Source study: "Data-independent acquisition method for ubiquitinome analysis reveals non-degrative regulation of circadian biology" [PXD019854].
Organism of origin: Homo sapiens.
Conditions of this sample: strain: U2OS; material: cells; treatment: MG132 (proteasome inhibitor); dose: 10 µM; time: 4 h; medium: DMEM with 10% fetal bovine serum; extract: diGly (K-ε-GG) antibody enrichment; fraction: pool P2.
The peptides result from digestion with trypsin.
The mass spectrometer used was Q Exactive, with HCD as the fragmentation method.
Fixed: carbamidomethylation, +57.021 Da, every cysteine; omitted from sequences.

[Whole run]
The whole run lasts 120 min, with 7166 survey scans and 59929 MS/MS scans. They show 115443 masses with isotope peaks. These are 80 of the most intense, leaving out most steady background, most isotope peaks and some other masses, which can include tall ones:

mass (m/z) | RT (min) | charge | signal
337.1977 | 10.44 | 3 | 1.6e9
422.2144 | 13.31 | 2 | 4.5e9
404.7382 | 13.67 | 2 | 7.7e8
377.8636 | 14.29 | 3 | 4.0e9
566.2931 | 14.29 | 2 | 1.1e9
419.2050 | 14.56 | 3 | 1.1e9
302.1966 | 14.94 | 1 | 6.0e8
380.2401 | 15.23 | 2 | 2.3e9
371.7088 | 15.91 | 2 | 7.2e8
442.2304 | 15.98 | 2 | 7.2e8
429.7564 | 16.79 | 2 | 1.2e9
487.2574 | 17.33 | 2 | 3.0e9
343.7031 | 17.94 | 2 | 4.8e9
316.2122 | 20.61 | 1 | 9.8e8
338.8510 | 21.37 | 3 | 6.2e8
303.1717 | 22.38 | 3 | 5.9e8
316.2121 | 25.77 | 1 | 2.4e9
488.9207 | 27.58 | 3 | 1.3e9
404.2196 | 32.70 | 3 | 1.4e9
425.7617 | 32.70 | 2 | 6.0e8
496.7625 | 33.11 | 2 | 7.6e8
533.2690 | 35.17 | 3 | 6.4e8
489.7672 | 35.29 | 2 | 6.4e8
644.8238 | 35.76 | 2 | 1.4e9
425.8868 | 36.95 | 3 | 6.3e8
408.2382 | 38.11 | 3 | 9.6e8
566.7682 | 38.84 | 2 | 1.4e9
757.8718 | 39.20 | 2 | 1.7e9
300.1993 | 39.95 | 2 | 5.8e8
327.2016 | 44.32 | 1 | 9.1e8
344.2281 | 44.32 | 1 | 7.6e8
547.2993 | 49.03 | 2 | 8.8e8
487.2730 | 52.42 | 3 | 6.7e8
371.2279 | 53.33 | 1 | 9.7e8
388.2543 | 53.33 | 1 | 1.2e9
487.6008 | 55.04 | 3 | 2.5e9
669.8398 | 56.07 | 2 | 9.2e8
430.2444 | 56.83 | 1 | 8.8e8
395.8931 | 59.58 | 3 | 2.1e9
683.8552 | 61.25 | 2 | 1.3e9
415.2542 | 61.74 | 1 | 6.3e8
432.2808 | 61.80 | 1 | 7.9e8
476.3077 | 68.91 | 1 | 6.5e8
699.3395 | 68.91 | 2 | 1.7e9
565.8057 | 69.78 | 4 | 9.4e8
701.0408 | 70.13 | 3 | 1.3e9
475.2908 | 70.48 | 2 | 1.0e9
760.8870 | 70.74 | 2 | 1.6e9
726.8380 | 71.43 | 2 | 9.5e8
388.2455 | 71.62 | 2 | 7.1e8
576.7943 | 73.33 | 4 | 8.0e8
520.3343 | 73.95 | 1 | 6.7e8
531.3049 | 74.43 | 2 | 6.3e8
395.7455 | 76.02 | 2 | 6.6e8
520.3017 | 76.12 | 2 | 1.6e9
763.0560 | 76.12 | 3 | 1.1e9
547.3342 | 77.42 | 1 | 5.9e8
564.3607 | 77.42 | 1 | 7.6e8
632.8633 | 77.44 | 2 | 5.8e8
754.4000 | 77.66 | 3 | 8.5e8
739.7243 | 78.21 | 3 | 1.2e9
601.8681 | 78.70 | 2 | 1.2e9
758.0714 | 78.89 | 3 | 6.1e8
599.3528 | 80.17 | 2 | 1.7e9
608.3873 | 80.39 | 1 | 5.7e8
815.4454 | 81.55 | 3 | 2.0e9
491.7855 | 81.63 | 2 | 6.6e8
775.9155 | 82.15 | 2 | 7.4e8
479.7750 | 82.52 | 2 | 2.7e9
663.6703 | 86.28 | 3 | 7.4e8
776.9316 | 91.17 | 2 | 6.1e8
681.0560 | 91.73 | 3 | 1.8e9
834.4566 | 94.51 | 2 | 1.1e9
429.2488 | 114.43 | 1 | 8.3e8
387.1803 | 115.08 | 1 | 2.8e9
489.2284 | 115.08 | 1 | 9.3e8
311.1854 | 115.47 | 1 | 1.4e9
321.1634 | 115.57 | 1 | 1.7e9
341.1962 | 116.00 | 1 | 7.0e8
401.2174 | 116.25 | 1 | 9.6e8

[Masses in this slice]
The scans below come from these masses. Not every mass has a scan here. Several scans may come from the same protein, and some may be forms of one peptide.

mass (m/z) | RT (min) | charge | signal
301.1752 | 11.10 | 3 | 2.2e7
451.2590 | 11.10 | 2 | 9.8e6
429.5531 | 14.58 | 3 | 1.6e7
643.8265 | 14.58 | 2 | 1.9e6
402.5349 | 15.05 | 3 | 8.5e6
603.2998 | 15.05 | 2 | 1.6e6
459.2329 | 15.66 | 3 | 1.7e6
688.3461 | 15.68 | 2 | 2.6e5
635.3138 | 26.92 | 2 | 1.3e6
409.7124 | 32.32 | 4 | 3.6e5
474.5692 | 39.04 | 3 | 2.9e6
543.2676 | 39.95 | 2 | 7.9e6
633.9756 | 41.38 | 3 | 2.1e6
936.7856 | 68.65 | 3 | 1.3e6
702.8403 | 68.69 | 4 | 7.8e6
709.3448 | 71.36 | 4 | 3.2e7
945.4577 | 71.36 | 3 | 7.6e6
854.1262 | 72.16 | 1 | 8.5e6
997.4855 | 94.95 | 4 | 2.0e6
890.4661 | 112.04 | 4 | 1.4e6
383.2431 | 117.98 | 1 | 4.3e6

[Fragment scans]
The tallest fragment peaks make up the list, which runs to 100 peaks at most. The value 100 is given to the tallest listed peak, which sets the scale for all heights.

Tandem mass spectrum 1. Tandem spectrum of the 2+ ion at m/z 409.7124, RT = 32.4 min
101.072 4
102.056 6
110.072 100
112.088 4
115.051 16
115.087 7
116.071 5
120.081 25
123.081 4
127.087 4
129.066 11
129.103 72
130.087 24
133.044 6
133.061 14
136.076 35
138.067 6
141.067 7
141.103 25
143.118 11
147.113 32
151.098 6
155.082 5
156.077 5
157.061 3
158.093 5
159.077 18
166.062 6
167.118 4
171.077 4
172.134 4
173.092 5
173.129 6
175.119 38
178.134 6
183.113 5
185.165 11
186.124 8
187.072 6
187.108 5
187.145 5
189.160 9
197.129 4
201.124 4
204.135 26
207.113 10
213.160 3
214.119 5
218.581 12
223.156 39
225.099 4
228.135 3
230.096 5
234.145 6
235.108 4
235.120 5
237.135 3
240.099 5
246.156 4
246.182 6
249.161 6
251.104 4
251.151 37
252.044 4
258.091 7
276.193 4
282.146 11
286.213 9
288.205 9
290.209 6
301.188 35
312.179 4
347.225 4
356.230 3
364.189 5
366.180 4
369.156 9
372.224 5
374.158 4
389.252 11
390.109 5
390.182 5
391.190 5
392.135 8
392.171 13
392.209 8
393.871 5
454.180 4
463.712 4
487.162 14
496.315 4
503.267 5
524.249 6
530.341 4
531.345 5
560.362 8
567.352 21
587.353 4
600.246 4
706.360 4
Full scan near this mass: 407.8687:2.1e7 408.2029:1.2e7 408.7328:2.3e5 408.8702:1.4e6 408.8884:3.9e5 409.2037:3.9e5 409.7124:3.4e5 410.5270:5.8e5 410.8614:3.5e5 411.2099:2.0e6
Ions assigned: none
Interpretation: no peptide assigned

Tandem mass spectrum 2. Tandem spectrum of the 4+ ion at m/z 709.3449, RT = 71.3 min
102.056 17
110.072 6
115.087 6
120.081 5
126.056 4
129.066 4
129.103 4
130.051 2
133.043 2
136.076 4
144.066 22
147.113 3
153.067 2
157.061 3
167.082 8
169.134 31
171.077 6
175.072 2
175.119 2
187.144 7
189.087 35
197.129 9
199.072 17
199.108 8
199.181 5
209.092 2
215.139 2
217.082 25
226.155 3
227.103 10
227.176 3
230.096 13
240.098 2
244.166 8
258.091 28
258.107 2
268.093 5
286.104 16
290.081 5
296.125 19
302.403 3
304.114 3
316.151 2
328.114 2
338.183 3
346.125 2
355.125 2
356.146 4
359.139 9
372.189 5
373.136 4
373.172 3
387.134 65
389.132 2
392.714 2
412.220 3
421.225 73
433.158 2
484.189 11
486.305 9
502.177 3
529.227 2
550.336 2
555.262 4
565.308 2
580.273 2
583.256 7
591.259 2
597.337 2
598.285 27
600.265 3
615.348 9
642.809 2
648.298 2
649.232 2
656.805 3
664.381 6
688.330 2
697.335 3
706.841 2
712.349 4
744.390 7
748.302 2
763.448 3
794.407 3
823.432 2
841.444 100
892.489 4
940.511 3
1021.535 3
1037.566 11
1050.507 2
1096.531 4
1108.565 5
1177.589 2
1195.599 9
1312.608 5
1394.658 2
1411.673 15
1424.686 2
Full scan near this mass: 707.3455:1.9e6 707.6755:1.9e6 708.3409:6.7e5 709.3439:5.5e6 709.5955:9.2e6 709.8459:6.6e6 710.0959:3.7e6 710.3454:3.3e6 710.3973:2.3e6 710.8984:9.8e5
Ions assigned: {"y1": 147.113, "y2": 244.166, "y3": 486.305, "y4": 615.348, "y5": 744.390, "y6": 841.444, "y6^2": 421.225, "y7": 940.511, "y8": 1037.566, "y11^2": 712.349, "b2": 217.082, "b3": 304.114, "b6": 649.232, "b7": 748.302, "b11^2": 600.265, "b12": 1312.608, "b12^2": 656.805, "b13": 1411.673, "y1-18": 129.103, "y2-18": 226.155, "y4-18": 597.337, "y6-18": 823.432, "y6-18^2": 412.220, "b2-18": 199.072, "b3-18": 286.104, "b4-18": 373.136, "b5-18": 502.177, "b11-18^2": 591.259, "b12-17^2": 648.298, "b13-17": 1394.658, "b13-18^2": 697.335, "a2": 189.087, "int. SS-18": 157.061, "int. VP-28": 169.134, "int. SS": 175.072, "int. VP": 197.129, "int. EP-28": 199.108, "int. EP-18": 209.092, "int. EP": 227.103, "int. PC-28": 230.096, "int. PC": 258.091, "int. CE": 290.081, "int. SEE-18": 328.114, "int. LSH": 338.183, "int. SEE": 346.125, "int. PEE": 356.146, "int. EK[GG]": 372.189, "int. PCE": 387.134, "int. SSEE": 433.158, "int. PCEP": 484.189, "int. PCEPV": 583.256, "int. PEEK[GG]": 598.285, "int. PVPEEK[GG]": 794.407, "imm E": 102.056, "imm H": 110.072, "imm C(cam)": 133.043}
Interpretation: DTSSEEVNLSHIVPCEPVPEEK[GG]PK (prob. 99%)
Source protein: Spartin (SPART, Q8N0X7)

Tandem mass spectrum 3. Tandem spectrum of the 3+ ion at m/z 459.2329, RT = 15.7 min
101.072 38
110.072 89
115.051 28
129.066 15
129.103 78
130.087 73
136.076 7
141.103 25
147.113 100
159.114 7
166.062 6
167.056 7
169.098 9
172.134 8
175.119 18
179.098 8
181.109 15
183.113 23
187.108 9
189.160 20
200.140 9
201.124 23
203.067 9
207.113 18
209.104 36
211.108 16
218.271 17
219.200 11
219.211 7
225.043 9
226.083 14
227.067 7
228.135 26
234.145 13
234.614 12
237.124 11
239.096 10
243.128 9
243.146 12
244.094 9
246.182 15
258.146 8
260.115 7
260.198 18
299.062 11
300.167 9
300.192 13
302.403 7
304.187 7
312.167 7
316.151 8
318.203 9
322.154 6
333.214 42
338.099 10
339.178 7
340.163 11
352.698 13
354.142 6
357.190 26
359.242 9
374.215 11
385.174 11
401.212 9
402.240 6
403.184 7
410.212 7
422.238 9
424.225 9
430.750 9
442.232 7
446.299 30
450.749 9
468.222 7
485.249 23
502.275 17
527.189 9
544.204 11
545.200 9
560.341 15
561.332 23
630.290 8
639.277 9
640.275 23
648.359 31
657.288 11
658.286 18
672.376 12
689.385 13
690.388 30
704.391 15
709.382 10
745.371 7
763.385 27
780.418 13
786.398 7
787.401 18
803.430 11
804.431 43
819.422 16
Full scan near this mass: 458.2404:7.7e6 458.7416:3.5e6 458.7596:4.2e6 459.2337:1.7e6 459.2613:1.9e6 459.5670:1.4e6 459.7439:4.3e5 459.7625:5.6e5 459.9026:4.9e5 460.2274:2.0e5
Ions assigned: {"y1": 147.113, "y2": 246.182, "y3": 333.214, "y4": 446.299, "y5": 561.332, "y6": 648.359, "y7": 763.385, "b2": 357.190, "b2^2": 179.098, "b3": 485.249, "b3^2": 243.128, "y1-18": 129.103, "y1-17": 130.087, "y7-18": 745.371, "b2-18": 339.178, "b2-17": 340.163, "b3-17": 468.222, "b3-17^2": 234.614, "int. LSV": 300.192, "int. SDL": 316.151, "int. SDLS": 403.184, "imm Q": 101.072}
Interpretation: K[GG]NQQDSDLSVK (prob. 99%)
Source protein: tRNA (cytosine(38)-C(5))-methyltransferase (TRDMT1, O14717)

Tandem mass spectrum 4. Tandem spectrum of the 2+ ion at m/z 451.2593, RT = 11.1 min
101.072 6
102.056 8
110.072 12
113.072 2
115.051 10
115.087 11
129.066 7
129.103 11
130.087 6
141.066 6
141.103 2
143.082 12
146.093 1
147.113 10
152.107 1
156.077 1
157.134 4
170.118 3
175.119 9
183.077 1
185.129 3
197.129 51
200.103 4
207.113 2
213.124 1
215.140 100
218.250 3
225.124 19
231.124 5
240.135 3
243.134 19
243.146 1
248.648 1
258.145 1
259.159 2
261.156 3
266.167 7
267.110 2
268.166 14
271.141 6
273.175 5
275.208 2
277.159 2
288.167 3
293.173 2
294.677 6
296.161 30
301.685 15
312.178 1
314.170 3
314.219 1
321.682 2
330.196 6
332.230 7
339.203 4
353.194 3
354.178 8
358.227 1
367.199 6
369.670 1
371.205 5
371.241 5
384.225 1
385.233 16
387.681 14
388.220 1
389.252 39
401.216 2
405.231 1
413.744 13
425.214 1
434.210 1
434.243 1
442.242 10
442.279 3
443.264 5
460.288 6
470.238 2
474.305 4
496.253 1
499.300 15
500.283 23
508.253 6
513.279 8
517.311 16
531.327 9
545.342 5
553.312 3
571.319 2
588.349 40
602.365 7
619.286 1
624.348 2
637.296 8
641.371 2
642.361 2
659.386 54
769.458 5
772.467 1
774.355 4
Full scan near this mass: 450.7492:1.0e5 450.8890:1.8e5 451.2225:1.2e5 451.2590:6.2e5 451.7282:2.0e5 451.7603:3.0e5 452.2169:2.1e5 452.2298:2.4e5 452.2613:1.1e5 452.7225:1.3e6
Ions assigned: {"y1": 147.113, "y2": 389.252, "y3": 517.311, "y4": 588.349, "y4^2": 294.677, "y5": 659.386, "y5^2": 330.196, "y6": 772.467, "b2": 243.134, "b3": 314.170, "y1-18": 129.103, "y1-17": 130.087, "y2-18": 371.241, "y3-18": 499.300, "y3-17": 500.283, "y4-17": 571.319, "y5-17": 642.361, "y5-17^2": 321.682, "b2-18": 225.124, "b3-18": 296.161, "b4-18": 367.199, "a1": 102.056, "a2": 215.140, "int. AA-28": 115.087, "int. AA": 143.082, "int. LA-28": 157.134, "int. LA": 185.129, "int. AQ": 200.103, "int. AAQ": 271.141, "int. QK[GG]": 371.205, "int. LAAQ": 384.225, "int. AQK[GG]": 442.242, "int. AAQK[GG]": 513.279, "imm Q": 101.072}
Interpretation: ELAAQK[GG]K (prob. 95%)
Source protein: AMP deaminase 2 (AMPD2, Q01433)

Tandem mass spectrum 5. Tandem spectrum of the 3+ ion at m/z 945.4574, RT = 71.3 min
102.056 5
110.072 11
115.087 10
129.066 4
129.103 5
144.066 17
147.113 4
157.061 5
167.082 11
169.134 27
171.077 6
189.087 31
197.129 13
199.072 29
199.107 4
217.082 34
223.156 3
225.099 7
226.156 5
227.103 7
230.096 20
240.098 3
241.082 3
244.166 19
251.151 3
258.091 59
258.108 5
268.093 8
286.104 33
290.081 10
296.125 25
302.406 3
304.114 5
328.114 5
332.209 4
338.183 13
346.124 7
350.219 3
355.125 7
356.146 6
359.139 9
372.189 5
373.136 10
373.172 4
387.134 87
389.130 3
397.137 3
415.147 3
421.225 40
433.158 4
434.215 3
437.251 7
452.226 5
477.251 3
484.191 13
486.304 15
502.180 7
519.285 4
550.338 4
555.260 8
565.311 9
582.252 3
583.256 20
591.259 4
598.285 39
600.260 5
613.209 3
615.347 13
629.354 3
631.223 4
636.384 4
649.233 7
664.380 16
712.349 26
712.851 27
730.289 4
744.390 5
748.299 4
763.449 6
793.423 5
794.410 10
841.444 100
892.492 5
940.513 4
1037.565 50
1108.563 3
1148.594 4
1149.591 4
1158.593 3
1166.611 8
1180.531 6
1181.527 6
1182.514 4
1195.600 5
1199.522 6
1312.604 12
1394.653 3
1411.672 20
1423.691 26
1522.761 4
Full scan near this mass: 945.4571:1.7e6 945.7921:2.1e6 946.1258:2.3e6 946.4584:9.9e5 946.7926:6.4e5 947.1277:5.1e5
The same neutral mass as scan 2, at another charge and at about the same time. Recurring here: scan 2's y3, y4, y5, y6, y6^2, y7, y8 and y11^2.
Ions assigned: {"y1": 147.113, "y2": 244.166, "y3": 486.304, "y4": 615.347, "y5": 744.390, "y6": 841.444, "y6^2": 421.225, "y7": 940.513, "y8": 1037.565, "y8^2": 519.285, "y9": 1166.611, "y11": 1423.691, "y11^2": 712.349, "y12": 1522.761, "b2": 217.082, "b3": 304.114, "b6": 649.233, "b7": 748.299, "b11": 1199.522, "b11^2": 600.260, "b12": 1312.604, "b13": 1411.672, "y1-18": 129.103, "y2-18": 226.156, "y9-18": 1148.594, "y9-17": 1149.591, "b2-18": 199.072, "b3-18": 286.104, "b4-18": 373.136, "b5-18": 502.180, "b6-18": 631.223, "b7-18": 730.289, "b11-18^2": 591.259, "b13-17": 1394.653, "a2": 189.087, "int. VP-28": 169.134, "int. VP": 197.129, "int. EP-28": 199.107, "int. HI-28": 223.156, "int. SH": 225.099, "int. EP": 227.103, "int. PC-28": 230.096, "int. HI": 251.151, "int. PC": 258.091, "int. CE": 290.081, "int. SEE-18": 328.114, "int. LSH": 338.183, "int. SEE": 346.124, "int. HIV": 350.219, "int. PEE": 356.146, "int. EK[GG]": 372.189, "int. PCE": 387.134, "int. SSEE": 433.158, "int. SHIV": 437.251, "int. NLSH": 452.226, "int. PCEP": 484.191, "int. PCEPV": 583.256, "int. PEEK[GG]": 598.285, "int. PVPEEK[GG]": 794.410, "imm E": 102.056, "imm H": 110.072, "y11^2 M+1": 712.851}
Interpretation: DTSSEEVNLSHIVPCEPVPEEK[GG]PK (prob. 99%)
Source protein: Spartin (SPART, Q8N0X7)

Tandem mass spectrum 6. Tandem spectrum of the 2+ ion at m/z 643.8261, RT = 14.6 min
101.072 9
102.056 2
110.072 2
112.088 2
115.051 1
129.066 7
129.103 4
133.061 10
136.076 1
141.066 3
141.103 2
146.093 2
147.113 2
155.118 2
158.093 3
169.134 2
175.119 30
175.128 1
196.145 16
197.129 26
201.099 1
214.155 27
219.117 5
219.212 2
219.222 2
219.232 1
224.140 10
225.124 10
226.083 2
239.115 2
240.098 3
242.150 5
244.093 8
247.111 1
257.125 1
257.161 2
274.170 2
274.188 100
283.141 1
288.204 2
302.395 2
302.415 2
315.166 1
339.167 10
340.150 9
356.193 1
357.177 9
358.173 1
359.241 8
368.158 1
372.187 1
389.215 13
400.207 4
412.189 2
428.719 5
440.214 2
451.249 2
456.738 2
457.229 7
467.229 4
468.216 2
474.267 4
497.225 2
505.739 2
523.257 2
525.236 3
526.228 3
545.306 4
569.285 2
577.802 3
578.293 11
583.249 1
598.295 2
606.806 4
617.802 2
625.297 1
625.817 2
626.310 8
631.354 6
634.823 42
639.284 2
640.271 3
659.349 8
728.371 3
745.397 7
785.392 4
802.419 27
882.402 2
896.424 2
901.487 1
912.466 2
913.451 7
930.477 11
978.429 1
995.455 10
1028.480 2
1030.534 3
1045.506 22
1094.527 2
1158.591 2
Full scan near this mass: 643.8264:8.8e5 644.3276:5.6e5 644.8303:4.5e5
Ions assigned: {"y1": 175.119, "y2": 274.188, "y3": 389.215, "y4": 631.354, "y5": 745.397, "y6": 802.419, "y7": 930.477, "y8": 1045.506, "y8^2": 523.257, "y9": 1158.591, "b2": 242.150, "b3": 357.177, "y1-17": 158.093, "y2-17": 257.161, "y3-17": 372.187, "y5-17": 728.371, "y6-17": 785.392, "y7-18": 912.466, "y7-17": 913.451, "y7-18^2": 456.738, "y7-17^2": 457.229, "y8-17": 1028.480, "b2-18": 224.140, "b2-17": 225.124, "b3-18": 339.167, "b3-17": 340.150, "b4-18": 467.229, "b5-17": 525.236, "b8-18": 995.455, "b9-18": 1094.527, "a1": 101.072, "a2": 214.155, "precursor-18^2": 634.823, "int. DQ": 244.093, "int. K[GG]D": 358.173, "imm R-17": 112.088}
Interpretation: QLDQGNK[GG]DVR (prob. 99%)
Source protein: Spartin (SPART, Q8N0X7)

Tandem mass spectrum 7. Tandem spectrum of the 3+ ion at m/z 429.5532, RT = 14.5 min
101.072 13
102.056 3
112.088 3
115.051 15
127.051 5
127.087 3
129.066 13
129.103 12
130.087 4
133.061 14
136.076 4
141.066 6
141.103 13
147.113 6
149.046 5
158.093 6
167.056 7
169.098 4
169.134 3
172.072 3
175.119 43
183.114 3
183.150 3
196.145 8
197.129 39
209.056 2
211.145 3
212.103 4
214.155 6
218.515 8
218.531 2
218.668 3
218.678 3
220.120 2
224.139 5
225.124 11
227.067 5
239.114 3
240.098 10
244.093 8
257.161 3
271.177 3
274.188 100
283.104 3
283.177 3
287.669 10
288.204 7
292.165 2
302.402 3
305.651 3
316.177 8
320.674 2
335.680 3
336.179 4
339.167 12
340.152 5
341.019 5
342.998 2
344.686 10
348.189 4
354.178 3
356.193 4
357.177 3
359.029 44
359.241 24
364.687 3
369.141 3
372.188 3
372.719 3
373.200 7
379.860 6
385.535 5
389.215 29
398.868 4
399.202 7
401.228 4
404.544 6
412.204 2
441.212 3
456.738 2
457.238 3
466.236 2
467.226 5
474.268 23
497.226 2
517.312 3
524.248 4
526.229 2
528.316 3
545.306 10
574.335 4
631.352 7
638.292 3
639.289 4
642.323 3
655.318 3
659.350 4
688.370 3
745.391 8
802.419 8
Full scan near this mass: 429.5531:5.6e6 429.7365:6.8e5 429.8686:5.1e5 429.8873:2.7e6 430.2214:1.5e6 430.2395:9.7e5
The same neutral mass as scan 6, in a different charge state and at about the same time. The peaks in common include scan 6's b3, y1, y2, y3, y4, y5 and y6.
Ions assigned: {"y1": 175.119, "y2": 274.188, "y3": 389.215, "y4": 631.352, "y4^2": 316.177, "y5": 745.391, "y5^2": 373.200, "y6": 802.419, "b3": 357.177, "y1-17": 158.093, "y2-17": 257.161, "y3-17": 372.188, "y5-17^2": 364.687, "y7-18^2": 456.738, "b2-18": 224.139, "b2-17": 225.124, "b3-18": 339.167, "b3-17": 340.152, "b4-18": 467.226, "b5-18": 524.248, "b6-18": 638.292, "b7-17^2": 441.212, "a1": 101.072, "a2": 214.155, "int. K[GG]DV": 457.238, "imm R-17": 112.088}
Interpretation: QLDQGNK[GG]DVR (prob. 99%)
Source protein: Spartin (SPART, Q8N0X7)

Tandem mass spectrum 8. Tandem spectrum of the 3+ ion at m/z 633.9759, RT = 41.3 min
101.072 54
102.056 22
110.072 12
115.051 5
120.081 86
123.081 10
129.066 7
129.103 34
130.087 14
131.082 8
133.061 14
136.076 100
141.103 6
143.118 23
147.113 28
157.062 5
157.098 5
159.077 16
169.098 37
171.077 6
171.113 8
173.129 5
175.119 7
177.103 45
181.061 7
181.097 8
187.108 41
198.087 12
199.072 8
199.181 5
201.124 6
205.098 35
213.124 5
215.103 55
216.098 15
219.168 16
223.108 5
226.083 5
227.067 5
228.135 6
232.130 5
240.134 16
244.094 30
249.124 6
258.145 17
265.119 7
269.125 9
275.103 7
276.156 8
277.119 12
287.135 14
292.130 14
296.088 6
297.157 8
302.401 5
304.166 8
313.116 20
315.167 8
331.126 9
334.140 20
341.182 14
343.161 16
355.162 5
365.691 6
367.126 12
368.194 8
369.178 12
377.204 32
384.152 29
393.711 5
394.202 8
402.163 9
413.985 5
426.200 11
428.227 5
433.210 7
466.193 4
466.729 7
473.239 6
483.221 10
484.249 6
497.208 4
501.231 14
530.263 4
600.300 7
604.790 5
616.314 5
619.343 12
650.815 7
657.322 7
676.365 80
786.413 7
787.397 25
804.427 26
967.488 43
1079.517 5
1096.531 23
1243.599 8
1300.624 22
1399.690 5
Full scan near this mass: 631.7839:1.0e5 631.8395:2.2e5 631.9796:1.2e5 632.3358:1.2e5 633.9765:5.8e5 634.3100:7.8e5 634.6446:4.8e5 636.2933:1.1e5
Ions assigned: {"y1": 147.113, "y2": 276.156, "y3": 377.204, "y4": 619.343, "y5": 676.365, "y6": 804.427, "y7": 967.488, "y7^2": 484.249, "y8": 1096.531, "y9": 1243.599, "y10": 1300.624, "y10^2": 650.815, "y11": 1399.690, "b2": 215.103, "b3": 343.161, "b5": 501.231, "b6": 600.300, "b7": 657.322, "y1-18": 129.103, "y1-17": 130.087, "y2-18": 258.145, "y6-18": 786.413, "y6-17": 787.397, "y6-18^2": 393.711, "y6-17^2": 394.202, "b5-18": 483.221, "a2": 187.108, "a3": 315.167, "a5": 473.239, "int. SA-28": 131.082, "int. AV-28": 143.118, "int. VG": 157.098, "int. SA": 159.077, "int. AV": 171.113, "int. GF-28": 177.103, "int. QS-18": 198.087, "int. GF": 205.098, "int. QS": 216.098, "int. AVG": 228.135, "int. DQ": 244.094, "int. FE-28": 249.124, "int. QSA-18": 269.125, "int. FE": 277.119, "int. QSA": 287.135, "int. YQ": 292.130, "int. VGF": 304.166, "int. DQS-18": 313.116, "int. DQS": 331.126, "int. GFE": 334.140, "int. DQSA": 402.163, "int. QGK[GG]": 428.227, "int. VGFE": 433.210, "int. GFEY": 497.208, "imm Q": 101.072, "imm E": 102.056, "imm F": 120.081, "imm Y": 136.076}
Interpretation: VDQSAVGFEYQGK[GG]TEK (prob. 99%)
Source protein: Src substrate cortactin (CTTN, Q14247)

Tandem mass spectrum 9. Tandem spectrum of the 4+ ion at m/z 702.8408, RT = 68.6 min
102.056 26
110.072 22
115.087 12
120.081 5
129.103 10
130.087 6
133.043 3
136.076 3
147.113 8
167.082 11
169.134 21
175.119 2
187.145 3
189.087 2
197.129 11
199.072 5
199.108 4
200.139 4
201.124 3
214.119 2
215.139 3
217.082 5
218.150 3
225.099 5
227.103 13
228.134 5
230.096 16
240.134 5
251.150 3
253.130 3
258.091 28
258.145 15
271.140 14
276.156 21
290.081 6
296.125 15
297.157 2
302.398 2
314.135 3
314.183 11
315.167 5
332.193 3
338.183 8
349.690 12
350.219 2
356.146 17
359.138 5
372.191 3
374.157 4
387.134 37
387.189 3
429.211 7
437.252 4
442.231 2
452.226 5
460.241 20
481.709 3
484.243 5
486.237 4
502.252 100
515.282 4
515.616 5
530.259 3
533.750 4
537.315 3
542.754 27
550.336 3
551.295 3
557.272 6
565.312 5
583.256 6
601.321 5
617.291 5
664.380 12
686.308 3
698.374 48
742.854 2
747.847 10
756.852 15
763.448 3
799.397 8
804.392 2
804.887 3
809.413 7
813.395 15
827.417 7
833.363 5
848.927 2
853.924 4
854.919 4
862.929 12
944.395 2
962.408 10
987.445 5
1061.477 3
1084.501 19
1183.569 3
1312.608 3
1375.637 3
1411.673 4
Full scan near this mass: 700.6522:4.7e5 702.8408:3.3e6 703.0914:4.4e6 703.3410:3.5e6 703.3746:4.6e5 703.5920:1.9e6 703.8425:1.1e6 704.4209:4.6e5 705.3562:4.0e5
Ions assigned: {"y1": 147.113, "y2": 276.156, "y4": 502.252, "y5": 601.321, "y6": 698.374, "y6^2": 349.690, "y7": 827.417, "y8": 987.445, "y9": 1084.501, "y9^2": 542.754, "y10": 1183.569, "b2": 314.183, "b3": 429.211, "b4": 530.259, "b5": 617.291, "b7": 833.363, "b8": 962.408, "b8^2": 481.709, "b9": 1061.477, "b12": 1375.637, "b13^2": 756.852, "b14^2": 813.395, "b15^2": 862.929, "y1-18": 129.103, "y1-17": 130.087, "y2-18": 258.145, "y3-18": 387.189, "y4-18": 484.243, "y7-18": 809.413, "y9-18^2": 533.750, "b2-17": 297.157, "b6-18": 686.308, "b8-18": 944.395, "b13-18^2": 747.847, "b14-18^2": 804.392, "b14-17^2": 804.887, "b15-18^2": 853.924, "int. VP-28": 169.134, "int. TS": 189.087, "int. VP": 197.129, "int. DT-18": 199.072, "int. EP-28": 199.108, "int. NL-28": 200.139, "int. LS": 201.124, "int. VN": 214.119, "int. DT": 217.082, "int. SH": 225.099, "int. EP": 227.103, "int. NL": 228.134, "int. PC-28": 230.096, "int. HI": 251.150, "int. PC": 258.091, "int. CE": 290.081, "int. NLS": 315.167, "int. LSH": 338.183, "int. HIV": 350.219, "int. PEE": 356.146, "int. PCE": 387.134, "int. SHIV": 437.252, "int. NLSH": 452.226, "int. PCEPV": 583.256, "imm E": 102.056, "imm H": 110.072, "imm C(cam)": 133.043}
Interpretation: AK[GG]DTSSEEVNLSHIVPCEPVPEEK (prob. 99%)
Source protein: Spartin (SPART, Q8N0X7)

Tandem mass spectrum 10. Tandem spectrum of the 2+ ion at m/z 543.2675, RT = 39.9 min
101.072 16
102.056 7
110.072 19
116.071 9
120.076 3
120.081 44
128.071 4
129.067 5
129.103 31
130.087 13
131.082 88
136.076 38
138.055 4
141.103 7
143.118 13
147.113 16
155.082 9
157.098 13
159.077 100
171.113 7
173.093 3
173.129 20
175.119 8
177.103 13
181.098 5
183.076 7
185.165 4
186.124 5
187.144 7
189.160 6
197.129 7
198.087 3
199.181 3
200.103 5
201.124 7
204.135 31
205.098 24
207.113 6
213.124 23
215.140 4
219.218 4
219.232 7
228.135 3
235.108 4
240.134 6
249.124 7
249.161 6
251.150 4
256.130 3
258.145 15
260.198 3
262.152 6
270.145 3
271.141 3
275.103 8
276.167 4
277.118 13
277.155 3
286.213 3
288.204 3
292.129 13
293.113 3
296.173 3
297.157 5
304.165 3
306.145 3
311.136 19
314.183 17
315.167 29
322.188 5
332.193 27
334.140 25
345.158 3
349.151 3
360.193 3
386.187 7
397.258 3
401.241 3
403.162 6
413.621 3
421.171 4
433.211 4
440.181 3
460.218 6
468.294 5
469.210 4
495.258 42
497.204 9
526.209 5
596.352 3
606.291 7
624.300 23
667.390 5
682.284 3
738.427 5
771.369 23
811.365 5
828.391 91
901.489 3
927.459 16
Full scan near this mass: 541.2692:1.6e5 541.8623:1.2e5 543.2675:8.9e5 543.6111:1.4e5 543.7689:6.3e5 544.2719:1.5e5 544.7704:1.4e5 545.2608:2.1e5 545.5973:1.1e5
Ions assigned: {"y1": 147.113, "y2": 204.135, "y3": 332.193, "y4": 495.258, "y5": 624.300, "y6": 771.369, "y6^2": 386.187, "y7": 828.391, "y8": 927.459, "b2": 159.077, "b3": 258.145, "b4": 315.167, "y1-18": 129.103, "y1-17": 130.087, "y2-18": 186.124, "y3-18": 314.183, "y5-18": 606.291, "y7-17": 811.365, "b3-18": 240.134, "b4-18": 297.157, "a2": 131.082, "int. AV-28": 143.118, "int. VG": 157.098, "int. AV": 171.113, "int. GF-28": 177.103, "int. GF": 205.098, "int. AVG": 228.135, "int. FE-28": 249.124, "int. EY-18": 275.103, "int. FE": 277.118, "int. YQ": 292.129, "int. EY": 293.113, "int. VGF": 304.165, "int. GFE": 334.140, "int. YQG": 349.151, "int. EYQ-18": 403.162, "int. EYQ": 421.171, "int. VGFE": 433.211, "int. FEY": 440.181, "int. GFEY": 497.204, "imm Q": 101.072, "imm E": 102.056, "imm F": 120.081, "imm Y": 136.076}
Interpretation: SAVGFEYQGK (prob. 99%)
Source protein: Src substrate cortactin (CTTN, Q14247)

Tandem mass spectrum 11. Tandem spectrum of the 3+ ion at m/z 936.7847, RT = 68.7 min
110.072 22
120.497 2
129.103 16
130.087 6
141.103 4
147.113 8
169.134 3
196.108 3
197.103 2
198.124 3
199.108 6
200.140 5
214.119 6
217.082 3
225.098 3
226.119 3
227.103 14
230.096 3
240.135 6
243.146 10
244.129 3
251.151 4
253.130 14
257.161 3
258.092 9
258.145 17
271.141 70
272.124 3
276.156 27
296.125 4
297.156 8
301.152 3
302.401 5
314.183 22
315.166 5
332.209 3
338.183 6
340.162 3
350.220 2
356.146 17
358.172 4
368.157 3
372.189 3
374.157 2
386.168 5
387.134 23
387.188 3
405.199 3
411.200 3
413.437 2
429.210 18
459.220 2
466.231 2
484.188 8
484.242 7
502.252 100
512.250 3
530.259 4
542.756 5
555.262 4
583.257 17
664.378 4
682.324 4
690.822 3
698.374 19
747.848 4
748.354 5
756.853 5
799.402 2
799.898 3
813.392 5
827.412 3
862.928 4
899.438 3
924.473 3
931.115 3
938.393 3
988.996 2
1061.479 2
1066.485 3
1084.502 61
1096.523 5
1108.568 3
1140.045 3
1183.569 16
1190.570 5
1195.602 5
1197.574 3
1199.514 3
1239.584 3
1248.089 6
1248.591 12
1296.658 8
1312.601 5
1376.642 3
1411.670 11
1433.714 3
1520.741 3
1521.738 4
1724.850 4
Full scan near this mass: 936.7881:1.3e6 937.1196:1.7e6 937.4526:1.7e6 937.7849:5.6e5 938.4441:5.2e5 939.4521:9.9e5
The same neutral mass as scan 9, in a different charge state and at about the same time. The peaks in common include scan 9's y1, y2, y4, y6, y7, y9, y9^2 and y10.
Ions assigned: {"y1": 147.113, "y2": 276.156, "y3": 405.199, "y4": 502.252, "y6": 698.374, "y7": 827.412, "y9": 1084.502, "y9^2": 542.756, "y10": 1183.569, "y11": 1296.658, "y12": 1433.714, "y13": 1520.741, "y20^2": 1140.045, "y21^2": 1190.570, "y22^2": 1248.089, "b2": 314.183, "b3": 429.210, "b4": 530.259, "b9": 1061.479, "b13^2": 756.853, "b14^2": 813.392, "b15": 1724.850, "b15^2": 862.928, "y1-18": 129.103, "y1-17": 130.087, "y2-18": 258.145, "y3-18": 387.188, "y4-18": 484.242, "y9-18": 1066.485, "y22-17^2": 1239.584, "b2-17": 297.156, "b3-18": 411.200, "b4-18": 512.250, "b13-18^2": 747.848, "precursor-17^3": 931.115, "int. SH-28": 197.103, "int. EP-28": 199.108, "int. VN": 214.119, "int. DT": 217.082, "int. SH": 225.098, "int. EP": 227.103, "int. PC-28": 230.096, "int. HI": 251.151, "int. PC": 258.092, "int. NLS": 315.166, "int. LSH": 338.183, "int. HIV": 350.220, "int. PEE": 356.146, "int. K[GG]D": 358.172, "int. PCE": 387.134, "int. K[GG]DT": 459.220, "int. PCEP": 484.188, "int. PCEPV": 583.257, "imm H": 110.072, "b13-18^2 M+1": 748.354, "y22^2 M+1": 1248.591, "y13 M+1": 1521.738}
Interpretation: AK[GG]DTSSEEVNLSHIVPCEPVPEEK (prob. 99%)
Source protein: Spartin (SPART, Q8N0X7)

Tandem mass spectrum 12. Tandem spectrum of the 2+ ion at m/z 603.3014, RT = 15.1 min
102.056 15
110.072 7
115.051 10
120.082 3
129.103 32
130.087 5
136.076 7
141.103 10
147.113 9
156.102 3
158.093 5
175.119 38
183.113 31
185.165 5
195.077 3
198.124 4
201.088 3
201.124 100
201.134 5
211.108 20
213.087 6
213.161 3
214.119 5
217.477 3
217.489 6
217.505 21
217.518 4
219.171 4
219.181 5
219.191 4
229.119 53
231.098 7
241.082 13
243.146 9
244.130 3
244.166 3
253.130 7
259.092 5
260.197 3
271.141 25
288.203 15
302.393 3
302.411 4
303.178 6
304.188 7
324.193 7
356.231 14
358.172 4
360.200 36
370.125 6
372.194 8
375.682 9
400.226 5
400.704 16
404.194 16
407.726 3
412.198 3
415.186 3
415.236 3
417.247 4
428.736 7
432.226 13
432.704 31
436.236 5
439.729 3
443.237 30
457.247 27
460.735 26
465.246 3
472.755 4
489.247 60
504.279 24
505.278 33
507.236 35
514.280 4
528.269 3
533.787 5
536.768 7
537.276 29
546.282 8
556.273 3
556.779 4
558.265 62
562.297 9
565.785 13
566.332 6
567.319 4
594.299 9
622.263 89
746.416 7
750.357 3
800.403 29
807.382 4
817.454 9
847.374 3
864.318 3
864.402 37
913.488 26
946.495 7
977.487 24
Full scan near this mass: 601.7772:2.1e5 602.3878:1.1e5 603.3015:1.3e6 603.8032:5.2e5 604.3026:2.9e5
Ions assigned: {"y1": 175.119, "y2": 303.178, "y3": 360.200, "y4": 507.236, "y5": 622.263, "y6": 864.402, "y6^2": 432.704, "y7": 977.487, "y7^2": 489.247, "b2": 229.119, "y1-17": 158.093, "y4-64": 443.237, "y5-64": 558.265, "y6-64": 800.403, "y6-17": 847.374, "y6-64^2": 400.704, "y7-64": 913.488, "y7-64^2": 457.247, "b2-18": 211.108, "b3-18": 324.193, "b4-18": 566.332, "b4-17": 567.319, "a1": 102.056, "a2": 201.124, "precursor-18^2": 594.299, "int. VL-28": 185.165, "int. VL": 213.161, "int. LK[GG]": 356.231, "int. K[GG]D": 358.172}
Interpretation: EVLK[GG]DM[Oxidation]GQR (prob. 99%)
Source protein: Mitochondrial import inner membrane translocase subunit Tim22 (TIMM22, Q9Y584)

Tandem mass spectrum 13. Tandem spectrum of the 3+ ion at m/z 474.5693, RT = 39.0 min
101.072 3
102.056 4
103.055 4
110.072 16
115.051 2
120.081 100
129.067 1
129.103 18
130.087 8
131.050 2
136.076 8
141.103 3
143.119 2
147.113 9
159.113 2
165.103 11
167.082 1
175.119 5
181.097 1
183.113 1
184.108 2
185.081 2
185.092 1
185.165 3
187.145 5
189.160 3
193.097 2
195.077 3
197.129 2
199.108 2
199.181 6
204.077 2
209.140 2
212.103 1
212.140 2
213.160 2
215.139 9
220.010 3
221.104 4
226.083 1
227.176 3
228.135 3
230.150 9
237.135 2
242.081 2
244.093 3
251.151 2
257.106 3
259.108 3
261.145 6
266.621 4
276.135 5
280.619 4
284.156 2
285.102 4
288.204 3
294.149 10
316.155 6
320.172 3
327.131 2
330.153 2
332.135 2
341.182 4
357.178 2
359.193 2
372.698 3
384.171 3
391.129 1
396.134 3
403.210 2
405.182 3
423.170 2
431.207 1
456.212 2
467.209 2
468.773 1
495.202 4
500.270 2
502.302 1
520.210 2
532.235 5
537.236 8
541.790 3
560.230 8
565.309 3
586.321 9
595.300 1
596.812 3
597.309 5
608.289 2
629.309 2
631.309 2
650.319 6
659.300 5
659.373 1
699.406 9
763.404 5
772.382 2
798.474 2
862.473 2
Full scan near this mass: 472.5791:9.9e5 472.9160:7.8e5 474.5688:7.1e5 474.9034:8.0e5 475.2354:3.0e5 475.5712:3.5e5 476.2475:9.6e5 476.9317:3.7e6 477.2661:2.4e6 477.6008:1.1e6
Ions assigned: {"y1": 147.113, "y2": 294.149, "y4": 537.236, "y5": 650.319, "y6": 763.404, "y7": 862.473, "y8^2": 500.270, "b2": 276.135, "b3": 423.170, "b4": 560.230, "b4^2": 280.619, "b5": 659.300, "b5^2": 330.153, "b6": 772.382, "y1-18": 129.103, "y1-17": 130.087, "y2-64": 230.150, "y3-64": 359.193, "y3-18": 405.182, "y4-17": 520.210, "y5-64": 586.321, "y6-64": 699.406, "y7-64": 798.474, "y10-17^2": 629.309, "b2-17": 259.108, "b5-64": 595.300, "a4": 532.235, "a5": 631.309, "int. VL-28": 185.165, "int. LL-28": 199.181, "int. HV-28": 209.140, "int. VL": 213.160, "int. NE-18": 226.083, "int. LL": 227.176, "int. LN": 228.135, "int. HV": 237.135, "int. NE": 244.093, "int. M[Oxidation]H-28": 257.106, "int. M[Oxidation]H": 285.102, "int. LNE": 357.178, "int. M[Oxidation]HV": 384.171, "int. NEM[Oxidation]": 391.129, "imm Q": 101.072, "imm E": 102.056, "imm H": 110.072, "imm F": 120.081}
Interpretation: FQM[Oxidation]HVLLNEM[Oxidation]K (prob. 99%)
Source protein: AMP deaminase 2 (AMPD2, Q01433)

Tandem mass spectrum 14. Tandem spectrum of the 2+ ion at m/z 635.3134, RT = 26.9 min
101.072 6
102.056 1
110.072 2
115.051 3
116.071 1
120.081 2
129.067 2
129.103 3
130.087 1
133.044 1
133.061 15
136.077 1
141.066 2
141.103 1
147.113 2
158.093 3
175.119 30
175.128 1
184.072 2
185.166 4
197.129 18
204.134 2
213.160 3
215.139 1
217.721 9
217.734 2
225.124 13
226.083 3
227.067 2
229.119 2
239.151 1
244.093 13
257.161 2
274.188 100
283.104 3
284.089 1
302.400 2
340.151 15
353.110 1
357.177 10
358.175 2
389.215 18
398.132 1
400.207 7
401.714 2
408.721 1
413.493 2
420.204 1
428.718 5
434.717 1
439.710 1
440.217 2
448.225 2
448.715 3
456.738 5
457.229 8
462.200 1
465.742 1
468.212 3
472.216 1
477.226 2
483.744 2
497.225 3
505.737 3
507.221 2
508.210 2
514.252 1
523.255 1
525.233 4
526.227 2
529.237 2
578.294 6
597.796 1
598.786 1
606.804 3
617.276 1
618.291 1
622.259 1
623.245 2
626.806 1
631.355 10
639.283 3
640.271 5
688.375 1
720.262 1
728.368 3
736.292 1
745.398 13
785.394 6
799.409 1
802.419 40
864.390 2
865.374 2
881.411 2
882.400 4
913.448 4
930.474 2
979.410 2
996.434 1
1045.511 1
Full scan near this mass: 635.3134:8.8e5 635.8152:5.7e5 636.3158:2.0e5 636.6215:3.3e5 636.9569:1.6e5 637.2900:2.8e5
Compared with scan 6, the neutral mass is about 17.03 Da lighter. Recurring here: that scan's y2, y3, y4, y5, y6, y7, y8 and y8^2. Moved by the same mass: scan 6's b2 to 225.124, b3 to 340.151.
Ions assigned: {"y1": 175.119, "y2": 274.188, "y3": 389.215, "y4": 631.355, "y5": 745.398, "y6": 802.419, "y6^2": 401.714, "y7": 930.474, "y7^2": 465.742, "y8": 1045.511, "y8^2": 523.255, "b2": 225.124, "b3": 340.151, "b4": 468.212, "b5": 525.233, "b7": 881.411, "b8": 996.434, "y1-17": 158.093, "y2-17": 257.161, "y5-17": 728.368, "y6-17": 785.394, "y7-17": 913.448, "y7-18^2": 456.738, "y7-17^2": 457.229, "y8-18^2": 514.252, "b5-18": 507.221, "b5-17": 508.210, "b7-17": 864.390, "b8-17": 979.410, "a2": 197.129, "a4": 440.217, "precursor-17^2": 626.806, "int. LD": 229.119, "int. DQ": 244.093, "int. LDQ": 357.177, "int. K[GG]D": 358.175, "int. NK[GG]D": 472.216, "int. GNK[GG]D": 529.237, "imm Q": 101.072}
Interpretation: [Gln->pyro-Glu]-QLDQGNK[GG]DVR (prob. 99%)
Source protein: Spartin (SPART, Q8N0X7)

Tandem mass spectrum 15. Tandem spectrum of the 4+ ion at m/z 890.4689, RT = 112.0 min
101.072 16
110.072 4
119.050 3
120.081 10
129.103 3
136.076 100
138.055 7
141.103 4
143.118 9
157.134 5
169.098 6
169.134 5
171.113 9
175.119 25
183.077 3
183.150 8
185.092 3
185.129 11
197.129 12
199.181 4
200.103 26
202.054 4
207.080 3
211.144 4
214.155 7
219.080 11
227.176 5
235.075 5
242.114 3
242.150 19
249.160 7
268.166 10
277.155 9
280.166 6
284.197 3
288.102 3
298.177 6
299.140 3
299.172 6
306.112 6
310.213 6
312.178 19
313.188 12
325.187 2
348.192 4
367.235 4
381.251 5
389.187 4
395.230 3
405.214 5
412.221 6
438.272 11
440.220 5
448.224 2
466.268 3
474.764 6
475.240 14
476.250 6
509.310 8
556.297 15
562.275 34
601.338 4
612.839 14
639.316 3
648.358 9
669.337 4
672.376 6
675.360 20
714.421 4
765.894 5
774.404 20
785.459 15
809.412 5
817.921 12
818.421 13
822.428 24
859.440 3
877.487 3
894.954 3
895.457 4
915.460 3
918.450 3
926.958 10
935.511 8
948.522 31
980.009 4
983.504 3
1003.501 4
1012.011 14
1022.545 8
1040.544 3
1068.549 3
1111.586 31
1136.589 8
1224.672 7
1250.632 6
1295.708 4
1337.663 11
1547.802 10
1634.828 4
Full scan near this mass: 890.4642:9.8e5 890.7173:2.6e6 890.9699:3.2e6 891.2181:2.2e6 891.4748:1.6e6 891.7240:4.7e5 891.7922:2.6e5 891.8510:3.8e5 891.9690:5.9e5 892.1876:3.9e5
Ions assigned: {"y1": 175.119, "y2": 312.178, "y3": 475.240, "y4": 562.275, "y5": 675.360, "y6": 822.428, "y7": 935.511, "y8": 1022.545, "y9": 1136.589, "y10": 1250.632, "y11": 1337.663, "y11^2": 669.337, "y13": 1547.802, "y13^2": 774.404, "y14": 1634.828, "y14^2": 817.921, "y16^2": 926.958, "y17^2": 983.504, "y18^2": 1012.011, "y19^2": 1068.549, "b2": 169.098, "b3": 268.166, "b4": 381.251, "b5": 509.310, "b6": 672.376, "b7": 785.459, "b8": 948.522, "b9": 1111.586, "b10": 1224.672, "b11": 1295.708, "y13-17^2": 765.894, "y14-17^2": 809.412, "y16-64^2": 894.954, "y16-17^2": 918.450, "y18-64^2": 980.009, "y18-17^2": 1003.501, "a2": 141.103, "int. IG-28": 143.118, "int. LA-28": 157.134, "int. PV-28": 169.134, "int. IG": 171.113, "int. PL-28": 183.150, "int. SP": 185.092, "int. LA": 185.129, "int. PV": 197.129, "int. AQ": 200.103, "int. M[Oxidation]S-28": 207.080, "int. PL": 211.144, "int. LQ-28": 214.155, "int. AM[Oxidation]": 219.080, "int. M[Oxidation]S": 235.075, "int. LQ": 242.150, "int. YL-28": 249.160, "int. YL": 277.155, "int. SPL-18": 280.166, "int. IGI": 284.197, "int. AM[Oxidation]S-18": 288.102, "int. SPL": 298.177, "int. QIG": 299.172, "int. AM[Oxidation]S": 306.112, "int. PVL": 310.213, "int. LAQ": 313.188, "int. YLA": 348.192, "int. GIAM[Oxidation]": 389.187, "int. LQY": 405.214, "int. PLSN": 412.221, "int. PVLQ": 438.272, "int. YLY": 440.220, "int. YLAQ": 476.250, "int. PVLQY": 601.338, "int. PVLQYL": 714.421, "imm Q": 101.072, "imm H": 110.072, "imm F": 120.081, "imm Y": 136.076, "y14^2 M+1": 818.421, "y16-64^2 M+1": 895.457}
Interpretation: APVLQYLYYLAQIGIAM[Oxidation]SPLSNNSLFLSYHR (prob. 98%)
Source protein: AMP deaminase 2 (AMPD2, Q01433)

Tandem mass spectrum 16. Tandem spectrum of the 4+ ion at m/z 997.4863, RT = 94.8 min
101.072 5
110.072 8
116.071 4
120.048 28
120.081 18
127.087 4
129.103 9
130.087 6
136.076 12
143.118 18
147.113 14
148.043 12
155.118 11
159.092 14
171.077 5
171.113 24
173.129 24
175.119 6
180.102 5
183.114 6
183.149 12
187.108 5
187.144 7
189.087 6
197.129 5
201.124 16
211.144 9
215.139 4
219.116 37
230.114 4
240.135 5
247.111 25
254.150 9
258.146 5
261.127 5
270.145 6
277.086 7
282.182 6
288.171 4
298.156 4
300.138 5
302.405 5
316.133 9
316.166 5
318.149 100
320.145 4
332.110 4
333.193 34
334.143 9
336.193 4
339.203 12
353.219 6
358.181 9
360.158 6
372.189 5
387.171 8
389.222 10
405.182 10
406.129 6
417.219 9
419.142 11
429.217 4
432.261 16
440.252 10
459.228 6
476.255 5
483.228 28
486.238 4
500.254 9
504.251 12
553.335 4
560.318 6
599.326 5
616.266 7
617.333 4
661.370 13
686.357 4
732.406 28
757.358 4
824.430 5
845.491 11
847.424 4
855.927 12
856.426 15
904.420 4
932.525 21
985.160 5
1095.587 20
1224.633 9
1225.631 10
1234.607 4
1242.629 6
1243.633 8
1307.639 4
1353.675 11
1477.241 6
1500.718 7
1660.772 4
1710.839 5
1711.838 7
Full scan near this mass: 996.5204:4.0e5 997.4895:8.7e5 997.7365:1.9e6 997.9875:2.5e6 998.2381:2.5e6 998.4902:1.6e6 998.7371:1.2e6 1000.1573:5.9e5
Ions assigned: {"y1": 147.113, "y2": 333.193, "y3": 432.261, "y4": 560.318, "y5": 661.370, "y6": 732.406, "y7": 845.491, "y8": 932.525, "y9": 1095.587, "y10": 1224.633, "y11": 1353.675, "y12": 1500.718, "y14": 1710.839, "y14^2": 855.927, "y20^2": 1307.639, "b2": 171.113, "b3": 318.149, "b4": 417.219, "b5": 504.251, "b6": 617.333, "y1-18": 129.103, "y1-17": 130.087, "y2-17": 316.166, "b3-64": 254.150, "b3-18": 300.138, "b4-64": 353.219, "b5-64": 440.252, "b5-18": 486.238, "b6-64": 553.335, "b6-18": 599.326, "b7-18": 686.357, "a2": 143.118, "a4": 389.222, "a5": 476.255, "int. ST-18": 171.077, "int. SL-28": 173.129, "int. SL-18": 183.114, "int. PL-28": 183.149, "int. VS": 187.108, "int. ST": 189.087, "int. SL": 201.124, "int. PL": 211.144, "int. M[Oxidation]V-28": 219.116, "int. TQ": 230.114, "int. M[Oxidation]V": 247.111, "int. LM[Oxidation]": 261.127, "int. M[Oxidation]E": 277.086, "int. M[Oxidation]VS-18": 316.133, "int. TDD": 332.110, "int. M[Oxidation]VS": 334.143, "int. PLQ": 339.203, "int. PLM[Oxidation]": 358.181, "int. K[GG]E": 372.189, "int. M[Oxidation]EE": 406.129, "int. STDD": 419.142, "int. PLM[Oxidation]EE": 616.266, "imm Q": 101.072, "imm H": 110.072, "imm F": 120.081, "imm Y": 136.076, "imm W": 159.092, "y14^2 M+1": 856.426, "y10 M+1": 1225.631, "y14 M+1": 1711.838}
Interpretation: GLM[Oxidation]VSLSTDDPLQFHFTK[GG]EPLM[Oxidation]EEYSIATQVWK (prob. 99%)
Source protein: AMP deaminase 2 (AMPD2, Q01433)

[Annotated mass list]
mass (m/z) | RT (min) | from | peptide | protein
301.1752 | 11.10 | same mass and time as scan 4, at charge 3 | ELAAQK[GG]K | AMPD2
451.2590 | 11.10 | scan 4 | ELAAQK[GG]K | AMPD2
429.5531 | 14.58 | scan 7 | QLDQGNK[GG]DVR | SPART
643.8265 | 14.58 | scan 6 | QLDQGNK[GG]DVR | SPART
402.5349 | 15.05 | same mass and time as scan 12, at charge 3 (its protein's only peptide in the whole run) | EVLK[GG]DM[Oxidation]GQR | TIMM22 (rests on one peptide)
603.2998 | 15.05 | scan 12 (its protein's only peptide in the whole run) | EVLK[GG]DM[Oxidation]GQR | TIMM22 (rests on one peptide)
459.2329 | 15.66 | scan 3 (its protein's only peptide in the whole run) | K[GG]NQQDSDLSVK | TRDMT1 (rests on one peptide)
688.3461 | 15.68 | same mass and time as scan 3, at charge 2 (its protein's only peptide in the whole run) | K[GG]NQQDSDLSVK | TRDMT1 (rests on one peptide)
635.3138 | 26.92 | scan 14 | [Gln->pyro-Glu]-QLDQGNK[GG]DVR | SPART
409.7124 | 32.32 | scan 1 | unknown | -
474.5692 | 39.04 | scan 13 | FQM[Oxidation]HVLLNEM[Oxidation]K | AMPD2
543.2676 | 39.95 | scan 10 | SAVGFEYQGK | CTTN
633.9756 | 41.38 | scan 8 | VDQSAVGFEYQGK[GG]TEK | CTTN
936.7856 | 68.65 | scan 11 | AK[GG]DTSSEEVNLSHIVPCEPVPEEK | SPART
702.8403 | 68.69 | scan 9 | AK[GG]DTSSEEVNLSHIVPCEPVPEEK | SPART
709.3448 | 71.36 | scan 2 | DTSSEEVNLSHIVPCEPVPEEK[GG]PK | SPART
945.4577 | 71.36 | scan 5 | DTSSEEVNLSHIVPCEPVPEEK[GG]PK | SPART
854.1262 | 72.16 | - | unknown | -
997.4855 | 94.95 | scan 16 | GLM[Oxidation]VSLSTDDPLQFHFTK[GG]EPLM[Oxidation]EEYSIATQVWK | AMPD2
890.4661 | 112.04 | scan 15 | APVLQYLYYLAQIGIAM[Oxidation]SPLSNNSLFLSYHR | AMPD2
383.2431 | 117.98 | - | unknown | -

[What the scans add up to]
- Scans 2, 5, 6, 7, 9, 11 and 14: 3 peptides of Spartin (SPART, Q8N0X7). These scans cover residues 371-380 and 389-414 of its 666 residues.
- Scans 4, 13, 15 and 16: 4 peptides of AMP deaminase 2 (AMPD2, Q01433). These scans cover residues 332-349, 662-692 and 702-734 of its 825 residues.
- Scans 8 and 10: 2 peptides of Src substrate cortactin (CTTN, Q14247). These scans cover residues 132-147 of its 550 residues.